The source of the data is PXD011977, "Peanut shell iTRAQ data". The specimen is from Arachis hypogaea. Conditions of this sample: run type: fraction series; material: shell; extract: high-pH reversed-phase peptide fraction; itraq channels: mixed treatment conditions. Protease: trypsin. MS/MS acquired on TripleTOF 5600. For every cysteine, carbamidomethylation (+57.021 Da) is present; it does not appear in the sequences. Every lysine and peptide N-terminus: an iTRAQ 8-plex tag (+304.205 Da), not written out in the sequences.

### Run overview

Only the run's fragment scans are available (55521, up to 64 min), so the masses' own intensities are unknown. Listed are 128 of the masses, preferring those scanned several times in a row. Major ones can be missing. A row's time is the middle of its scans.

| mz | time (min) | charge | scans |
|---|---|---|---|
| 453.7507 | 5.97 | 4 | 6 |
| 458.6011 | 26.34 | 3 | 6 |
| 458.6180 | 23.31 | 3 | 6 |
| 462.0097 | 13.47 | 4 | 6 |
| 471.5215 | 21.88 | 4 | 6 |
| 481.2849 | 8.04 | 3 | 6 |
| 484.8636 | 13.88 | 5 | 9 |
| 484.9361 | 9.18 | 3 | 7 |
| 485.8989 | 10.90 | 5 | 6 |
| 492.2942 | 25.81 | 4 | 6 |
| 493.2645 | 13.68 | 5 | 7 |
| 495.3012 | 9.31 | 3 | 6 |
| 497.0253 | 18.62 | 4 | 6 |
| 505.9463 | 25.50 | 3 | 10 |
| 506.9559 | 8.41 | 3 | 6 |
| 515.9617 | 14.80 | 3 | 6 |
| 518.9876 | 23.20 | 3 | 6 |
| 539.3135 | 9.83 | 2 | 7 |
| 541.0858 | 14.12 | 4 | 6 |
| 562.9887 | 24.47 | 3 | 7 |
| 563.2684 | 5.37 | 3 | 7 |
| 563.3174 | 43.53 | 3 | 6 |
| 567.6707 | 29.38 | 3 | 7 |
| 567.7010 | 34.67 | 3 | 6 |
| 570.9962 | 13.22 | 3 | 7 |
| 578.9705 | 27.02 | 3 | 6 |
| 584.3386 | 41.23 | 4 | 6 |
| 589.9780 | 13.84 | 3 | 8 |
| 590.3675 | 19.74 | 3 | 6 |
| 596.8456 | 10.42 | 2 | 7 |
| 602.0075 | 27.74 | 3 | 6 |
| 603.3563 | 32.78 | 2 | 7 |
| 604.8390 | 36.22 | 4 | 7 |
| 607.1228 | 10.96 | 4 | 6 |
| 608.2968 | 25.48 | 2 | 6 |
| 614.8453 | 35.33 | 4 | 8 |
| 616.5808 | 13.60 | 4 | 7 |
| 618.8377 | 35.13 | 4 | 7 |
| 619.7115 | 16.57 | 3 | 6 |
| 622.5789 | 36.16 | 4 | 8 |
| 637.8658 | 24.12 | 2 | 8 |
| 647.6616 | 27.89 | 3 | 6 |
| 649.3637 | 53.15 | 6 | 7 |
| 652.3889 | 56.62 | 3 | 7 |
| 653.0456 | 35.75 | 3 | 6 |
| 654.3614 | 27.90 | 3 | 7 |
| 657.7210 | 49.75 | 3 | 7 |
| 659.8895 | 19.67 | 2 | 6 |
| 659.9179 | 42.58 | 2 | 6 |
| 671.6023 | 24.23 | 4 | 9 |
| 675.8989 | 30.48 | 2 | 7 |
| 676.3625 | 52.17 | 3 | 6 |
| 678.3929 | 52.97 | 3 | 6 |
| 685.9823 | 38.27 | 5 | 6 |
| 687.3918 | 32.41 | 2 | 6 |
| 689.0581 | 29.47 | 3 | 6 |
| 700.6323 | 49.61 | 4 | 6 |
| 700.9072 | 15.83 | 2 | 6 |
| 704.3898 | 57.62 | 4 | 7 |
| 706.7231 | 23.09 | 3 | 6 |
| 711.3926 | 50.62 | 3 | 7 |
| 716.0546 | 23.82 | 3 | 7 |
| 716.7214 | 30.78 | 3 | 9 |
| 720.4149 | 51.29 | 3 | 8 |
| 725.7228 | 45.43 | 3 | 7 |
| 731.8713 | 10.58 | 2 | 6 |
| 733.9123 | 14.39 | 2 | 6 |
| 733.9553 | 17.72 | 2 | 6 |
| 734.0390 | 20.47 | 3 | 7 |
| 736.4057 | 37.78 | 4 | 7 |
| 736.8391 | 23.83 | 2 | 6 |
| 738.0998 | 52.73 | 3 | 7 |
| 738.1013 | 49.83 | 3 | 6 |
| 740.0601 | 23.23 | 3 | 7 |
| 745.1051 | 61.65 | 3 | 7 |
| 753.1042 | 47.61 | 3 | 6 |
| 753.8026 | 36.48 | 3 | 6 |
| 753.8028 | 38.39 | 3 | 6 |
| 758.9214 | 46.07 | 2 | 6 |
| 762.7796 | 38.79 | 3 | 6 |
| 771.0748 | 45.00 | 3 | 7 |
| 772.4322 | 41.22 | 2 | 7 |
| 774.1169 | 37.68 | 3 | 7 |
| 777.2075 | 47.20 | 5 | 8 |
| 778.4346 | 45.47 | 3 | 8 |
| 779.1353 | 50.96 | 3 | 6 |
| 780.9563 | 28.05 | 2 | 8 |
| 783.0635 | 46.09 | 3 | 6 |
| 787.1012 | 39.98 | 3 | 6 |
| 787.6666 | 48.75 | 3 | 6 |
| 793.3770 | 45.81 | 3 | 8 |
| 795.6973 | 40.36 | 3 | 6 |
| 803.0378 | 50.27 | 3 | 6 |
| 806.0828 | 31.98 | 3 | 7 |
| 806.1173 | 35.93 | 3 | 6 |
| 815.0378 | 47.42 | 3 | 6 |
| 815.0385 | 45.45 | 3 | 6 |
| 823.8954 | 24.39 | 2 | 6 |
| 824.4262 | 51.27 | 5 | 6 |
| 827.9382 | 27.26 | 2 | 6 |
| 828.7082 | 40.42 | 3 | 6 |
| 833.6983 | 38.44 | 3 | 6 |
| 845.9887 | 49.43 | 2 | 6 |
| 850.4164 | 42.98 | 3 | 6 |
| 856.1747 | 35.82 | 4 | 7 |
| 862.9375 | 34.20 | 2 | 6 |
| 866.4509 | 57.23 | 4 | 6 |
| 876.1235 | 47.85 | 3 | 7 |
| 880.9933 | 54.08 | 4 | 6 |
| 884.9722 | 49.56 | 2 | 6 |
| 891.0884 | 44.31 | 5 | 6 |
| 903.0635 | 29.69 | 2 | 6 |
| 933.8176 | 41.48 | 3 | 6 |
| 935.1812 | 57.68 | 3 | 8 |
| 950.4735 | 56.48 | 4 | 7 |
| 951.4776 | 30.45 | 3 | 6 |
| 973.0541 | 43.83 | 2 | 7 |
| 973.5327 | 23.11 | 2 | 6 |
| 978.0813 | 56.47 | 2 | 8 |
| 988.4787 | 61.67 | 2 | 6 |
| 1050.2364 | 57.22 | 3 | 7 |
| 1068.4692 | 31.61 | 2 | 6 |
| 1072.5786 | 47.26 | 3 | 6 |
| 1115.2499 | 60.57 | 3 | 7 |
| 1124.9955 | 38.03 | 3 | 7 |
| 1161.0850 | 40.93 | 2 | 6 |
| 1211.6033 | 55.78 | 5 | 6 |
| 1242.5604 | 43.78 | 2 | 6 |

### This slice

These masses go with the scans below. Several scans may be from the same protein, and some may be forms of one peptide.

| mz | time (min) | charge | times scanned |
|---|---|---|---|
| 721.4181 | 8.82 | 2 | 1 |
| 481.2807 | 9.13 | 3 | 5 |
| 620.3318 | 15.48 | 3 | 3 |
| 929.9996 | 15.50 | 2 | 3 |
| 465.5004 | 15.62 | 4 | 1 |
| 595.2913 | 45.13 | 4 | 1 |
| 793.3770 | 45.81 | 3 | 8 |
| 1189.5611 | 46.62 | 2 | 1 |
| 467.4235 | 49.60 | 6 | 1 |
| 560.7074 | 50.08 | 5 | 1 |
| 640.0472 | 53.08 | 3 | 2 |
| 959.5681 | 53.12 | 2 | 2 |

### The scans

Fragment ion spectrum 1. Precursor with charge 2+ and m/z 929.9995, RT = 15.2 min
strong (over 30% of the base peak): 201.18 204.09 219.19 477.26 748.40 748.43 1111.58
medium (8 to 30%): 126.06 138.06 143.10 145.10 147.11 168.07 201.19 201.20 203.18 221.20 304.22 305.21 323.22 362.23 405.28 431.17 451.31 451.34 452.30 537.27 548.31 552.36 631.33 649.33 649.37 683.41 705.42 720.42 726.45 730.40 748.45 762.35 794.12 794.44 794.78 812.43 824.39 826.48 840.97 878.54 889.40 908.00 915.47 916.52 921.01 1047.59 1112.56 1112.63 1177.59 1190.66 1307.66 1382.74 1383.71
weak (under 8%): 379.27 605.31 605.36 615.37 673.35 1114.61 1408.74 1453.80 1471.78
Possible peptides: {"GN[+0.9840]ATVPAMEMTK": "secure, 99%"}
Source protein: 5-methyltetrahydropteroyltriglutamate--homocysteine S-methyltransferase (Ahy_B06g084100, A0A444YR86)
Peak annotations: 305.21 (intact tag); 362.23 (b1); 477.26 (b2); 548.31 (b3); 552.36 (y2); 631.33 (b4-H2O); 683.41 (y3); 720.42 (a5); 730.40 (b5-H2O); 748.40 (b5); 794.44 (y4-H2O); 812.43 (y4); 916.52 (b7); 1111.58 (y7); 1382.74 (y10)

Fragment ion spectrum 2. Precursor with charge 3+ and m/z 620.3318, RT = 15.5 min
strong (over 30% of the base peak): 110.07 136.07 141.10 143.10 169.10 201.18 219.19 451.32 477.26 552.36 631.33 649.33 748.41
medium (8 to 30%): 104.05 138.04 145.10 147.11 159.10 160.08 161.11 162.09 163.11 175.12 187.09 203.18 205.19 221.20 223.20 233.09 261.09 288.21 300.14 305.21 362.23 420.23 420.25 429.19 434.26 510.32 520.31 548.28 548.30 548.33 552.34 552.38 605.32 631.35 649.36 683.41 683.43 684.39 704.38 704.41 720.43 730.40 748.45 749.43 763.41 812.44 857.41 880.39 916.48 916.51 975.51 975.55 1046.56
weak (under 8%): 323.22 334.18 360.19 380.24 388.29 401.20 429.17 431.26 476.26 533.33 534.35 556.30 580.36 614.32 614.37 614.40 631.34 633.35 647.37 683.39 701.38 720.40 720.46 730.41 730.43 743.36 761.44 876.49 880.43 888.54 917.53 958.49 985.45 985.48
The same neutral mass as scan 1, in a different charge state and at about the same time. The peaks in common include scan 1's b1, b2, b3, b5, b7, y2, y3 and y4.
Possible peptides: {"GN[+0.9840]ATVPAMEMTK": "secure, 99%"}
Source protein: 5-methyltetrahydropteroyltriglutamate--homocysteine S-methyltransferase (Ahy_B06g084100, A0A444YR86)
Peak annotations: 104.05 (imm M); 300.14 (int PAM); 305.21 (intact tag); 362.23 (b1); 451.32 (y1); 477.26 (b2); 520.31 (a3); 534.35 (y2-H2O); 548.30 (b3); 552.36 (y2); 556.30 (y7++); 631.33 (b4-H2O); 649.33 (b4); 683.41 (y3); 730.40 (b5-H2O); 748.41 (b5); 812.44 (y4); 916.51 (b7)

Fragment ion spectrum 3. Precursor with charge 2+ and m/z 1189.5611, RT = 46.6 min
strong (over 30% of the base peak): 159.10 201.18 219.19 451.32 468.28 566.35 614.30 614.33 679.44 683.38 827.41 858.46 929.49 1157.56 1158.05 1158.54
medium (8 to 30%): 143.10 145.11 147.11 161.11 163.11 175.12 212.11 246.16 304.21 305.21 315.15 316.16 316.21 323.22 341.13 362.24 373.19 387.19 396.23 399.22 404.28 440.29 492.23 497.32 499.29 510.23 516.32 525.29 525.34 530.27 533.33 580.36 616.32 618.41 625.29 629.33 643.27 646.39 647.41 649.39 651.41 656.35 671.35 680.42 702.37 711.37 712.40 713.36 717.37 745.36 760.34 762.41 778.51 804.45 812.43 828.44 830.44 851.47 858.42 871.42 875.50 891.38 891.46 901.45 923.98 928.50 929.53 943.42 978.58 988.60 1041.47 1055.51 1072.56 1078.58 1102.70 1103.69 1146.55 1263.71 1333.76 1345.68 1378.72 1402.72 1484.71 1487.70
Possible peptides: {"YGWTGGEIGFDTYFSM[+15.9949]AR": "probable, 90%"}
Source protein: 5-methyltetrahydropteroyltriglutamate--homocysteine S-methyltransferase (Ahy_B06g084100, A0A444YR86)
Peak annotations: 175.12 (y1); 246.16 (y2); 305.21 (intact tag); 468.28 (b1); 525.29 (b2); 683.38 (a3); 711.37 (b3); 812.43 (b4); 1055.51 (b7); 1487.70 (b11)

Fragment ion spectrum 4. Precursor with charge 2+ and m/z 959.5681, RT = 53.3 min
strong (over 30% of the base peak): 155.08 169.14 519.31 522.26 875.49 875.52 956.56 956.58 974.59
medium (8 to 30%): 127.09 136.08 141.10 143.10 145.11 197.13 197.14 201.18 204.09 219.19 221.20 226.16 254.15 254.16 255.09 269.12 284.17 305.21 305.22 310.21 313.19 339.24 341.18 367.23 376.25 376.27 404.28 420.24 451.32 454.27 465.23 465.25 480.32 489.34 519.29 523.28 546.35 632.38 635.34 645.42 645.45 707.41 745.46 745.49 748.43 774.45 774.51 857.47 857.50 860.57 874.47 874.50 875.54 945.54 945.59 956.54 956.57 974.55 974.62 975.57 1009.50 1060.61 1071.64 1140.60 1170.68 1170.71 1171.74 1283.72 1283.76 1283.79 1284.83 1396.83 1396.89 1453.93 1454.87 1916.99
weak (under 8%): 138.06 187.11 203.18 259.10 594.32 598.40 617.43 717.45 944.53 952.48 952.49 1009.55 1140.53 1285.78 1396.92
Possible peptides: {"ALGVETVPVLIGPVSY": "secure, 99%"}
Source protein: 5-methyltetrahydropteroyltriglutamate--homocysteine S-methyltransferase (Ahy_B06g084100, A0A444YR86)
Peak annotations: 136.08 (imm Y); 254.15 (int GPV); 269.12 (y2); 305.21 (intact tag); 310.21 (int PVL); 341.18 (int GPVS); 376.25 (b1); 465.23 (y4); 480.32 (int PVLIG); 489.34 (b2); 522.26 (y5); 546.35 (b3); 617.43 (a4); 635.34 (y6); 645.42 (b4); 748.43 (y7); 857.50 (b6-H2O); 875.52 (b6); 944.53 (y9); 956.57 (b7-H2O); 974.59 (b7); 1071.64 (b8); 1170.71 (b9); 1283.79 (b10); 1396.89 (b11)

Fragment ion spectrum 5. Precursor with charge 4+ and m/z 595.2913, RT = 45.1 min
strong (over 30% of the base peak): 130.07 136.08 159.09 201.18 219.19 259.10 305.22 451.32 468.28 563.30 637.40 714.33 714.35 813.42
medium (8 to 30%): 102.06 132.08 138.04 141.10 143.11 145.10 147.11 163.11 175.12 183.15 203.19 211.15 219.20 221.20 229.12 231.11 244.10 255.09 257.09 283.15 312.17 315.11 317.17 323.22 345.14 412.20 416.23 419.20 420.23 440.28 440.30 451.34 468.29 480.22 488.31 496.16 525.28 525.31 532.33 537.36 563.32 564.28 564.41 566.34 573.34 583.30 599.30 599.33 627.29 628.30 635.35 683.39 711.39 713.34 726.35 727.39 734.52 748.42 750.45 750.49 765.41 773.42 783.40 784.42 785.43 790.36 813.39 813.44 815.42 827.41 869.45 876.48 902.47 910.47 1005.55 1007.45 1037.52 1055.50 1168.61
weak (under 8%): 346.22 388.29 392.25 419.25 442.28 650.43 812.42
Same neutral mass as scan 3, in a different charge state. The peaks in common include scan 3's b1, b4 and b7.
Possible peptides: {"YGWTGGEIGFDTYFSM[+15.9949]AR": "probable, 90%"}
Source protein: 5-methyltetrahydropteroyltriglutamate--homocysteine S-methyltransferase (Ahy_B06g084100, A0A444YR86)
Peak annotations: 136.08 (imm Y); 159.09 (imm W); 440.28 (a1); 468.28 (b1); 480.22 (y4); 525.31 (b2); 563.30 (y5-CH4SO); 627.29 (y5); 683.39 (a3); 790.36 (y6); 812.42 (b4); 827.41 (y7-CH4SO); 869.45 (b5); 1037.52 (b7-H2O); 1055.50 (b7); 1168.61 (b8)

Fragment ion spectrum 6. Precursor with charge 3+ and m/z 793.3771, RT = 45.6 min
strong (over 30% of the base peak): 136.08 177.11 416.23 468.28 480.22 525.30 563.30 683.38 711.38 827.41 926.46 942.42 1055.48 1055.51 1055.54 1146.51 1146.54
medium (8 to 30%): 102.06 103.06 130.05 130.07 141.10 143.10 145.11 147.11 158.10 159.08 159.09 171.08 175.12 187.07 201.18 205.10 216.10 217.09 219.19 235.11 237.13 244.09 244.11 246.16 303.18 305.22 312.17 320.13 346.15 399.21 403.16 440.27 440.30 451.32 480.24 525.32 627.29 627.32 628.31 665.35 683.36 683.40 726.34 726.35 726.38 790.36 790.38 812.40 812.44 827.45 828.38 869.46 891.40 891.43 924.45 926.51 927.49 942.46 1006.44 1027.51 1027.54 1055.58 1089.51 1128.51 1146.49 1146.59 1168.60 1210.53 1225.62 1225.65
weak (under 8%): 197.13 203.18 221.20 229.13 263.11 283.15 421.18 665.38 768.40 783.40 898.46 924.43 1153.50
The same neutral mass as scan 3, in a different charge state. The peaks in common include that scan's b1, b2, b3, b4, b7, y1 and y2.
Possible peptides: {"YGWTGGEIGFDTYFSM[+15.9949]AR": "secure, 99%"}
Source protein: 5-methyltetrahydropteroyltriglutamate--homocysteine S-methyltransferase (Ahy_B06g084100, A0A444YR86)
Peak annotations: 102.06 (imm E); 136.08 (imm Y); 159.09 (imm W); 175.12 (y1); 216.10 (int TGG); 229.13 (y2-NH3); 244.09 (int GGE); 246.16 (y2); 305.22 (intact tag); 416.23 (y4-CH4SO); 440.27 (a1); 468.28 (b1); 480.22 (y4); 525.30 (b2); 563.30 (y5-CH4SO); 627.29 (y5); 683.38 (a3); 711.38 (b3); 790.36 (y6); 812.44 (b4); 827.41 (y7-CH4SO); 869.46 (b5); 891.40 (y7); 926.46 (b6); 1006.44 (y8); 1055.51 (b7); 1089.51 (y9-CH4SO); 1153.50 (y9); 1168.60 (b8); 1210.53 (y10); 1225.62 (b9)

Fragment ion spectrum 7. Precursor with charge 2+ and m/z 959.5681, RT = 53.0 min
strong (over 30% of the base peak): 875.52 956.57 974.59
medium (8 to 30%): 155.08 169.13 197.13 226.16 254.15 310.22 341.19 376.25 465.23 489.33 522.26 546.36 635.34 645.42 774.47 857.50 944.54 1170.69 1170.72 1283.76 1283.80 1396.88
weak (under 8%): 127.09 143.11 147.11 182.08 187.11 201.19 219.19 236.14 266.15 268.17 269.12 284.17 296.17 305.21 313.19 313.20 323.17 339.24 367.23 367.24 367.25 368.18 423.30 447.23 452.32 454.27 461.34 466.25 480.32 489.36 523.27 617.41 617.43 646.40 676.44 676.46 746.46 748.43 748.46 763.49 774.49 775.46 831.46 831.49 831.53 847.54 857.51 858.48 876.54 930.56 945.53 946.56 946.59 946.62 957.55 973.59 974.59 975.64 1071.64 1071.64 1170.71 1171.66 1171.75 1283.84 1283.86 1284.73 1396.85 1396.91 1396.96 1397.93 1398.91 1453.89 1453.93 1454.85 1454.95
Same precursor as scan 4 and at about the same time. Shared peaks include scan 4's b10, b11, y2, y4, y5, y6, y7 and y9.
Possible peptides: {"ALGVETVPVLIGPVSY": "secure, 99%"}
Source protein: 5-methyltetrahydropteroyltriglutamate--homocysteine S-methyltransferase (Ahy_B06g084100, A0A444YR86)
Peak annotations: 127.09 (int GP-CO); 155.08 (int GP); 169.13 (int VP-CO); 182.08 (y1); 187.11 (int VS); 197.13 (int VP); 254.15 (int GPV); 269.12 (y2); 305.21 (intact tag); 310.22 (int PVL); 341.19 (int GPVS); 368.18 (y3); 376.25 (b1); 423.30 (int PVLI); 447.23 (y4-H2O); 461.34 (a2); 465.23 (y4); 480.32 (int PVLIG); 489.33 (b2); 522.26 (y5); 546.36 (b3); 617.43 (a4); 635.34 (y6); 645.42 (b4); 748.43 (y7); 774.47 (b5); 857.50 (b6-H2O); 875.52 (b6); 944.54 (y9); 946.59 (a7); 956.57 (b7-H2O); 974.59 (b7); 1071.64 (b8); 1170.71 (b9); 1283.80 (b10); 1396.88 (b11); 1453.89 (b12)

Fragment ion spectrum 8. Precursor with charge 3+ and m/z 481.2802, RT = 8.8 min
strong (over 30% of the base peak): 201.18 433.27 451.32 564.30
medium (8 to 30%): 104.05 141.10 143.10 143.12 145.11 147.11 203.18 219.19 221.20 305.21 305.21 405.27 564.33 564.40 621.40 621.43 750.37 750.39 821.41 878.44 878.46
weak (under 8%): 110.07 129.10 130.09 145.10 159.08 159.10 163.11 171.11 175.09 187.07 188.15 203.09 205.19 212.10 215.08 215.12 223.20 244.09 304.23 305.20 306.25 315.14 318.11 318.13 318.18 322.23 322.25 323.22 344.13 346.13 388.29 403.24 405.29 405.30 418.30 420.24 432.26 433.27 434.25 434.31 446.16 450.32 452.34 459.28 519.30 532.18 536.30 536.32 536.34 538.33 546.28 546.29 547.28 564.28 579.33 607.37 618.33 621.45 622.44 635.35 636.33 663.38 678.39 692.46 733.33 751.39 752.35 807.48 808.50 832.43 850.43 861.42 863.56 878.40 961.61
Possible peptides: {"QMADAGIK": "secure, 99%"}
Source protein: 5-methyltetrahydropteroyltriglutamate--homocysteine S-methyltransferase (Ahy_B06g084100, A0A444YR86)
Peak annotations: 104.05 (imm M); 143.12 (int GI-CO); 159.08 (int AD-CO); 171.11 (int GI); 187.07 (int AD); 244.09 (int DAG); 305.21 (intact tag); 318.11 (int MAD); 405.27 (a1); 433.27 (b1); 451.32 (y1); 536.32 (a2); 546.29 (b2-H2O); 547.28 (b2-NH3); 564.30 (b2); 564.40 (y2); 607.37 (a3); 618.33 (b3-NH3); 621.43 (y3); 635.35 (b3); 692.46 (y4); 750.37 (b4); 807.48 (y5); 821.41 (b5); 850.43 (a6); 861.42 (b6-NH3); 878.44 (b6)

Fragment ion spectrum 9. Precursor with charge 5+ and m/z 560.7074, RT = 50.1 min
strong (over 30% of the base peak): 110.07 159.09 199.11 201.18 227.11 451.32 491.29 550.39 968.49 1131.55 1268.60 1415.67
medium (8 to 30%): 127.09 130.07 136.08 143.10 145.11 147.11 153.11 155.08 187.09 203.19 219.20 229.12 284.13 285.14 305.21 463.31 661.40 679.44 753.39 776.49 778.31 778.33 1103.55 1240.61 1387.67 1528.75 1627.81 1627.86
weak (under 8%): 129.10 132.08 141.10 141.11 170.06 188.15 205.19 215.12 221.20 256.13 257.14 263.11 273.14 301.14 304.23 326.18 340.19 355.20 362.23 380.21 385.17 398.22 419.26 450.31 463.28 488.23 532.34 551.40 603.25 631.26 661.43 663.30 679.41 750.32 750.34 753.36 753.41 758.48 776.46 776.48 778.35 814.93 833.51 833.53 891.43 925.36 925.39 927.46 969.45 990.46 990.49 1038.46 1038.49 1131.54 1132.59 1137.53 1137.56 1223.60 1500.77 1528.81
Possible peptides: {"WFDTNYHFIVPELGPEVK": "secure, 99%"}
Source protein: 5-methyltetrahydropteroyltriglutamate--homocysteine S-methyltransferase (Ahy_B06g084100, A0A444YR86)
Peak annotations: 110.07 (imm H); 136.08 (imm Y); 159.09 (imm W); 305.21 (intact tag); 340.19 (int PEL); 398.22 (int HFI); 451.32 (y1); 463.31 (a1); 491.29 (b1); 550.39 (y2); 661.43 (y3-H2O); 679.44 (y3); 753.39 (b3); 758.48 (y4-H2O); 776.48 (y4); 833.51 (y5); 927.46 (b12++); 968.49 (b5); 1103.55 (a6); 1131.54 (b6); 1240.61 (a7); 1268.60 (b7); 1387.67 (a8); 1415.67 (b8); 1528.75 (b9); 1627.81 (b10)

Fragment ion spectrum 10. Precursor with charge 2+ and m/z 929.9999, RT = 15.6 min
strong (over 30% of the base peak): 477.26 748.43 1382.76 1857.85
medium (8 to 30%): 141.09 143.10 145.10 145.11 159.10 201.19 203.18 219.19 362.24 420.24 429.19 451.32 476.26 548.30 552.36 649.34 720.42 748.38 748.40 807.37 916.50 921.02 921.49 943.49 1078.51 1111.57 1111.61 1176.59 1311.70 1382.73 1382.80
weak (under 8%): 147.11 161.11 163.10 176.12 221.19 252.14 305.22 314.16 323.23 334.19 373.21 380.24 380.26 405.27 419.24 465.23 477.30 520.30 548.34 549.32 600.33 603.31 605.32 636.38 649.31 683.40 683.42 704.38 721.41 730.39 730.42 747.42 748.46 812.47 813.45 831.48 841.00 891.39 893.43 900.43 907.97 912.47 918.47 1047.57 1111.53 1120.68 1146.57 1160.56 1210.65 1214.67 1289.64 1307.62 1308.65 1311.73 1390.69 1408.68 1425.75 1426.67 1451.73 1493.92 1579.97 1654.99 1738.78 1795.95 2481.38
Same precursor as scan 1 and at about the same time. Shared peaks include scan 1's b1, b2, b3, b7, y2, y3, y7 and y10.
Possible peptides: {"GN[+0.9840]ATVPAMEMTK": "secure, 99%"}
Source protein: 5-methyltetrahydropteroyltriglutamate--homocysteine S-methyltransferase (Ahy_B06g084100, A0A444YR86)
Peak annotations: 362.24 (b1); 451.32 (y1); 477.26 (b2); 520.30 (a3); 548.30 (b3); 552.36 (y2); 649.34 (b4); 683.40 (y3); 720.42 (a5); 730.42 (b5-H2O); 748.43 (b5); 916.50 (b7); 921.49 (precursor-NH3++); 943.49 (y5); 1111.57 (y7); 1176.59 (b9); 1210.65 (y8); 1289.64 (b10-H2O); 1307.62 (b10); 1311.70 (y9); 1382.73 (y10); 1390.69 (b11-H2O); 1408.68 (b11)

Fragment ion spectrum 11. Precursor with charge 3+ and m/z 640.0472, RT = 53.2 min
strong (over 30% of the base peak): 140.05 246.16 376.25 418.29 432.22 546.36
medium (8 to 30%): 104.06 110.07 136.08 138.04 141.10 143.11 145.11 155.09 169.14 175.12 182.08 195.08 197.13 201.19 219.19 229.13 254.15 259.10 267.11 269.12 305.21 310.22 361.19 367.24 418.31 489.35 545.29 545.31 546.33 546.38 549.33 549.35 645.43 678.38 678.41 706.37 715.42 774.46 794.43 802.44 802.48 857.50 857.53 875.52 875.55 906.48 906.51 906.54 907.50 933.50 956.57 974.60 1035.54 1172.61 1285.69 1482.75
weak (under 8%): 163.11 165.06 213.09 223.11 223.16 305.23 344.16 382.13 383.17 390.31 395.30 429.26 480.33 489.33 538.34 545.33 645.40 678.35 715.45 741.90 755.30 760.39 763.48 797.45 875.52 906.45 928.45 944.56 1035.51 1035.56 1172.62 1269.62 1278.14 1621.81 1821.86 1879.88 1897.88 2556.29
Same neutral mass as scan 4, in a different charge state and at about the same time. Shared peaks include scan 4's b1, b2, b3, b4, b6, b7 and y2.
Possible peptides: {"ALGVETVPVLIGPVSY": "secure, 99%"}
Source protein: 5-methyltetrahydropteroyltriglutamate--homocysteine S-methyltransferase (Ahy_B06g084100, A0A444YR86)
Peak annotations: 136.08 (imm Y); 182.08 (y1); 269.12 (y2); 376.25 (b1); 489.33 (b2); 546.36 (b3); 645.43 (b4); 774.46 (b5); 857.50 (b6-H2O); 875.52 (b6); 944.56 (y9); 956.57 (b7-H2O); 974.60 (b7)

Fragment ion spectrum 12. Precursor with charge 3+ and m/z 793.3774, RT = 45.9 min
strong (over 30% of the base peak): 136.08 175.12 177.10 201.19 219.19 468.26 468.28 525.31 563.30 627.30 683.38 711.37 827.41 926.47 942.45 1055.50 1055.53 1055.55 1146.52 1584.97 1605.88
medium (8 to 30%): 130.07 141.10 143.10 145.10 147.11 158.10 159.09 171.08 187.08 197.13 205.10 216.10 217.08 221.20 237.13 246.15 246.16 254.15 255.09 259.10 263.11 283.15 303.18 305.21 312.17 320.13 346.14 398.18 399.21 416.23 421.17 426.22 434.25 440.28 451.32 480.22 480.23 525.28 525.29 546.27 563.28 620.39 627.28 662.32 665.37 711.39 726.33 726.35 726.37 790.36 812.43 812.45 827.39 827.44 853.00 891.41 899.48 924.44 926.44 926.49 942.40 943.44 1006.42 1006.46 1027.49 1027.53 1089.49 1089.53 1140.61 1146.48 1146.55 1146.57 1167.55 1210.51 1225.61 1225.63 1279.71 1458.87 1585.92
The same precursor as scan 6 and at about the same time. Recurring here: that scan's y1, y2, y4, y5, y6, y7, y8 and y10.
Possible peptides: {"YGWTGGEIGFDTYFSM[+15.9949]AR": "secure, 99%"}
Source protein: 5-methyltetrahydropteroyltriglutamate--homocysteine S-methyltransferase (Ahy_B06g084100, A0A444YR86)
Peak annotations: 136.08 (imm Y); 158.10 (y1-NH3); 159.09 (imm W); 175.12 (y1); 246.15 (y2); 305.21 (intact tag); 320.13 (int GFD); 416.23 (y4-CH4SO); 421.17 (int GFDT); 440.28 (a1); 468.28 (b1); 480.22 (y4); 525.29 (b2); 627.30 (y5); 662.32 (y11++); 683.38 (a3); 711.37 (b3); 726.35 (y6-CH4SO); 790.36 (y6); 812.43 (b4); 827.41 (y7-CH4SO); 891.41 (y7); 926.47 (b6); 1006.42 (y8); 1055.50 (b7); 1089.49 (y9-CH4SO); 1146.52 (y10-CH4SO); 1210.51 (y10); 1225.61 (b9)

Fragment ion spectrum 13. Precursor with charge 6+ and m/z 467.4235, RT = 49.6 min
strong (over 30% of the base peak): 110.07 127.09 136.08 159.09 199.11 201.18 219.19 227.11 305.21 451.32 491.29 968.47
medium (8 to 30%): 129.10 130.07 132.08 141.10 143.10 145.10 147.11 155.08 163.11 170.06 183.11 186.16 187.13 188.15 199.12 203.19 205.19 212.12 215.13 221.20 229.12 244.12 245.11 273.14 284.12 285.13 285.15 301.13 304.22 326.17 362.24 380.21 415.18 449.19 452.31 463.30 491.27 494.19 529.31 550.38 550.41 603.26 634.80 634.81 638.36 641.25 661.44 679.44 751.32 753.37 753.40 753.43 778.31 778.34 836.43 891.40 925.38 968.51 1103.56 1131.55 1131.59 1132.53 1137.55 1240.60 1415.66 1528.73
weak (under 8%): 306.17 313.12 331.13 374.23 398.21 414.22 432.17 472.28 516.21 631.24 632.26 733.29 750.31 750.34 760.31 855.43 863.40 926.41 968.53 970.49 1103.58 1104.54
Same neutral mass as scan 9, in a different charge state and at about the same time. Shared peaks include scan 9's b3, b5, b6, b8, b9, y1, y2 and y3.
Possible peptides: {"WFDTNYHFIVPELGPEVK": "secure, 99%"}
Source protein: 5-methyltetrahydropteroyltriglutamate--homocysteine S-methyltransferase (Ahy_B06g084100, A0A444YR86)
Peak annotations: 110.07 (imm H); 136.08 (imm Y); 159.09 (imm W); 284.12 (int GPE); 305.21 (intact tag); 331.13 (int DTN); 451.32 (y1); 463.30 (a1); 491.29 (b1); 494.19 (int DTNY); 529.31 (y7-H2O++); 550.38 (y2); 634.80 (b7++); 638.36 (b2); 679.44 (y3); 753.40 (b3); 836.43 (b4-H2O); 968.47 (b5); 1131.55 (b6); 1415.66 (b8); 1528.73 (b9)

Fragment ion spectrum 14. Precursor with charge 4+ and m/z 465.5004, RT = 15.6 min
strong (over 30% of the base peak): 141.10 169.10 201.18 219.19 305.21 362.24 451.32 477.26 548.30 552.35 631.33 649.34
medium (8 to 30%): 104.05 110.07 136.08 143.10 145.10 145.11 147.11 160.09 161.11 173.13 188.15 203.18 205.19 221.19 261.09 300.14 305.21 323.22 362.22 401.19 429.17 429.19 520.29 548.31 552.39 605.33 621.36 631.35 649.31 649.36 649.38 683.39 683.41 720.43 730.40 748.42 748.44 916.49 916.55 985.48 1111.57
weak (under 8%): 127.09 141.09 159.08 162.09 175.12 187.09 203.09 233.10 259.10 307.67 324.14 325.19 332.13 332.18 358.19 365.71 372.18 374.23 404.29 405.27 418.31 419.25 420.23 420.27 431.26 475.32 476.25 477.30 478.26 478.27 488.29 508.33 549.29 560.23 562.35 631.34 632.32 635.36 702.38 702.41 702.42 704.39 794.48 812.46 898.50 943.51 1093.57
The same neutral mass as scan 2, in a different charge state and at about the same time. Shared peaks include scan 2's b2, b3, b4, b5, b7, y1 and y3.
Possible peptides: {"GN[+0.9840]ATVPAMEMTK": "secure, 98%"}
Source protein: 5-methyltetrahydropteroyltriglutamate--homocysteine S-methyltransferase (Ahy_B06g084100, A0A444YR86)
Peak annotations: 104.05 (imm M); 300.14 (int PAM); 305.21 (intact tag); 451.32 (y1); 477.26 (b2); 520.29 (a3); 548.30 (b3); 631.33 (b4-H2O); 632.32 (b4-NH3); 649.34 (b4); 683.41 (y3); 730.40 (b5-H2O); 748.42 (b5); 812.46 (y4); 898.50 (b7-H2O); 916.49 (b7); 1093.57 (y7-H2O); 1111.57 (y7)

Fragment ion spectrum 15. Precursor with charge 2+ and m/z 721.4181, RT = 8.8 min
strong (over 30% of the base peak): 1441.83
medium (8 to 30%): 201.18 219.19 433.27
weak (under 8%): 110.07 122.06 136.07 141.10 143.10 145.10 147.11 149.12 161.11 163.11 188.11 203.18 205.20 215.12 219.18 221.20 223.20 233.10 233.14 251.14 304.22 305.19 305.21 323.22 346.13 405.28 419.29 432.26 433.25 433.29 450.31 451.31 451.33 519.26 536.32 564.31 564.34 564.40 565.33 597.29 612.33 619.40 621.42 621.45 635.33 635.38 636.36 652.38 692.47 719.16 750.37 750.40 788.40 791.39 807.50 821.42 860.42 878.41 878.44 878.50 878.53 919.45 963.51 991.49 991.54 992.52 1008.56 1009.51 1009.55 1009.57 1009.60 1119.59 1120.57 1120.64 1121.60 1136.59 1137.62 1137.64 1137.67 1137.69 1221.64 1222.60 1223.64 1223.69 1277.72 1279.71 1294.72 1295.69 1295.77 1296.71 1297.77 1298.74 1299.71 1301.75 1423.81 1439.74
The same neutral mass as scan 8, in a different charge state and at about the same time. The peaks in common include that scan's b4, b5, b6, y1, y2, y3, y4 and y5.
Possible peptides: {"QMADAGIK": "secure, 99%"}
Source protein: 5-methyltetrahydropteroyltriglutamate--homocysteine S-methyltransferase (Ahy_B06g084100, A0A444YR86)
Peak annotations: 305.21 (intact tag); 405.28 (a1); 433.27 (b1); 451.31 (y1); 536.32 (a2); 564.31 (b2); 564.40 (y2); 621.42 (y3); 692.47 (y4); 750.37 (b4); 807.50 (y5); 821.42 (b5); 860.42 (b6-H2O); 878.44 (b6); 878.53 (y6); 991.54 (b7); 992.52 (y7-NH3); 1009.57 (y7); 1441.83 (precursor)

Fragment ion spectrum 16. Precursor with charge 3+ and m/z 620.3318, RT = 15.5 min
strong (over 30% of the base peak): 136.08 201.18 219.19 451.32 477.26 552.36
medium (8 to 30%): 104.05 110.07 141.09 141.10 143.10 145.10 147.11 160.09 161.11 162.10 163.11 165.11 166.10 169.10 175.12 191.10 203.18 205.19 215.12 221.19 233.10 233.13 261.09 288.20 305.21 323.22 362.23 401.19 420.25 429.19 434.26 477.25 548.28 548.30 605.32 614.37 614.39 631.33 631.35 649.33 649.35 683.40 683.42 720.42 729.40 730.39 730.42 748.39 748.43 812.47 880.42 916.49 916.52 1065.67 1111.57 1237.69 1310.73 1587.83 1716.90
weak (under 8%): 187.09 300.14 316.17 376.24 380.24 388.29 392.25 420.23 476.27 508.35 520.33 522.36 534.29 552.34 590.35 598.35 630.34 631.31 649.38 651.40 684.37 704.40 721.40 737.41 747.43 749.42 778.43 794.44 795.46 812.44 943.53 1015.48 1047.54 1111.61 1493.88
Same precursor as scan 2 and at about the same time. Shared peaks include that scan's b2, b3, b4, b7, y1, y2, y3 and y4.
Possible peptides: {"GN[+0.9840]ATVPAMEMTK": "secure, 98%"}
Source protein: 5-methyltetrahydropteroyltriglutamate--homocysteine S-methyltransferase (Ahy_B06g084100, A0A444YR86)
Peak annotations: 104.05 (imm M); 300.14 (int PAM); 305.21 (intact tag); 362.23 (b1); 451.32 (y1); 477.26 (b2); 548.30 (b3); 552.36 (y2); 631.33 (b4-H2O); 649.35 (b4); 683.40 (y3); 730.42 (b5-H2O); 794.44 (y4-H2O); 812.44 (y4); 916.49 (b7); 1047.54 (b8); 1111.57 (y7)

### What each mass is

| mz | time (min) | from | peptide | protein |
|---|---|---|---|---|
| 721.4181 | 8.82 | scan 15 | QMADAGIK | 5-methyltetrahydropteroyltriglutamate--homocysteine S-methyltransferase (A0A444YR86) |
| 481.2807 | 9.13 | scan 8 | QMADAGIK | 5-methyltetrahydropteroyltriglutamate--homocysteine S-methyltransferase (A0A444YR86) |
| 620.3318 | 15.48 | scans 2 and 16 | GN[+0.9840]ATVPAMEMTK | 5-methyltetrahydropteroyltriglutamate--homocysteine S-methyltransferase (A0A444YR86) |
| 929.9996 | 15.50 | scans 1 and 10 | GN[+0.9840]ATVPAMEMTK | 5-methyltetrahydropteroyltriglutamate--homocysteine S-methyltransferase (A0A444YR86) |
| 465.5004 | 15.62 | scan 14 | GN[+0.9840]ATVPAMEMTK | 5-methyltetrahydropteroyltriglutamate--homocysteine S-methyltransferase (A0A444YR86) |
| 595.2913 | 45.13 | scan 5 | YGWTGGEIGFDTYFSM[+15.9949]AR | 5-methyltetrahydropteroyltriglutamate--homocysteine S-methyltransferase (A0A444YR86) |
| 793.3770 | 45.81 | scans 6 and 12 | YGWTGGEIGFDTYFSM[+15.9949]AR | 5-methyltetrahydropteroyltriglutamate--homocysteine S-methyltransferase (A0A444YR86) |
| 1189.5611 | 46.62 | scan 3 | YGWTGGEIGFDTYFSM[+15.9949]AR | 5-methyltetrahydropteroyltriglutamate--homocysteine S-methyltransferase (A0A444YR86) |
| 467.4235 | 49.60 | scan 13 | WFDTNYHFIVPELGPEVK | 5-methyltetrahydropteroyltriglutamate--homocysteine S-methyltransferase (A0A444YR86) |
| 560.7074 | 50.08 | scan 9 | WFDTNYHFIVPELGPEVK | 5-methyltetrahydropteroyltriglutamate--homocysteine S-methyltransferase (A0A444YR86) |
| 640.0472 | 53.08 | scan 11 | ALGVETVPVLIGPVSY | 5-methyltetrahydropteroyltriglutamate--homocysteine S-methyltransferase (A0A444YR86) |
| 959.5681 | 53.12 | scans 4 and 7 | ALGVETVPVLIGPVSY | 5-methyltetrahydropteroyltriglutamate--homocysteine S-methyltransferase (A0A444YR86) |

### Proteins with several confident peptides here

- Scans 1, 2, 3, 4, 5, 6, 7, 8, 9, 10, 11, 12, 13, 14, 15 and 16: 5 peptides of 5-methyltetrahydropteroyltriglutamate--homocysteine S-methyltransferase (Ahy_B06g084100, A0A444YR86). These scans cover residues 85-92, 119-166 and 183-198 of its 801 residues.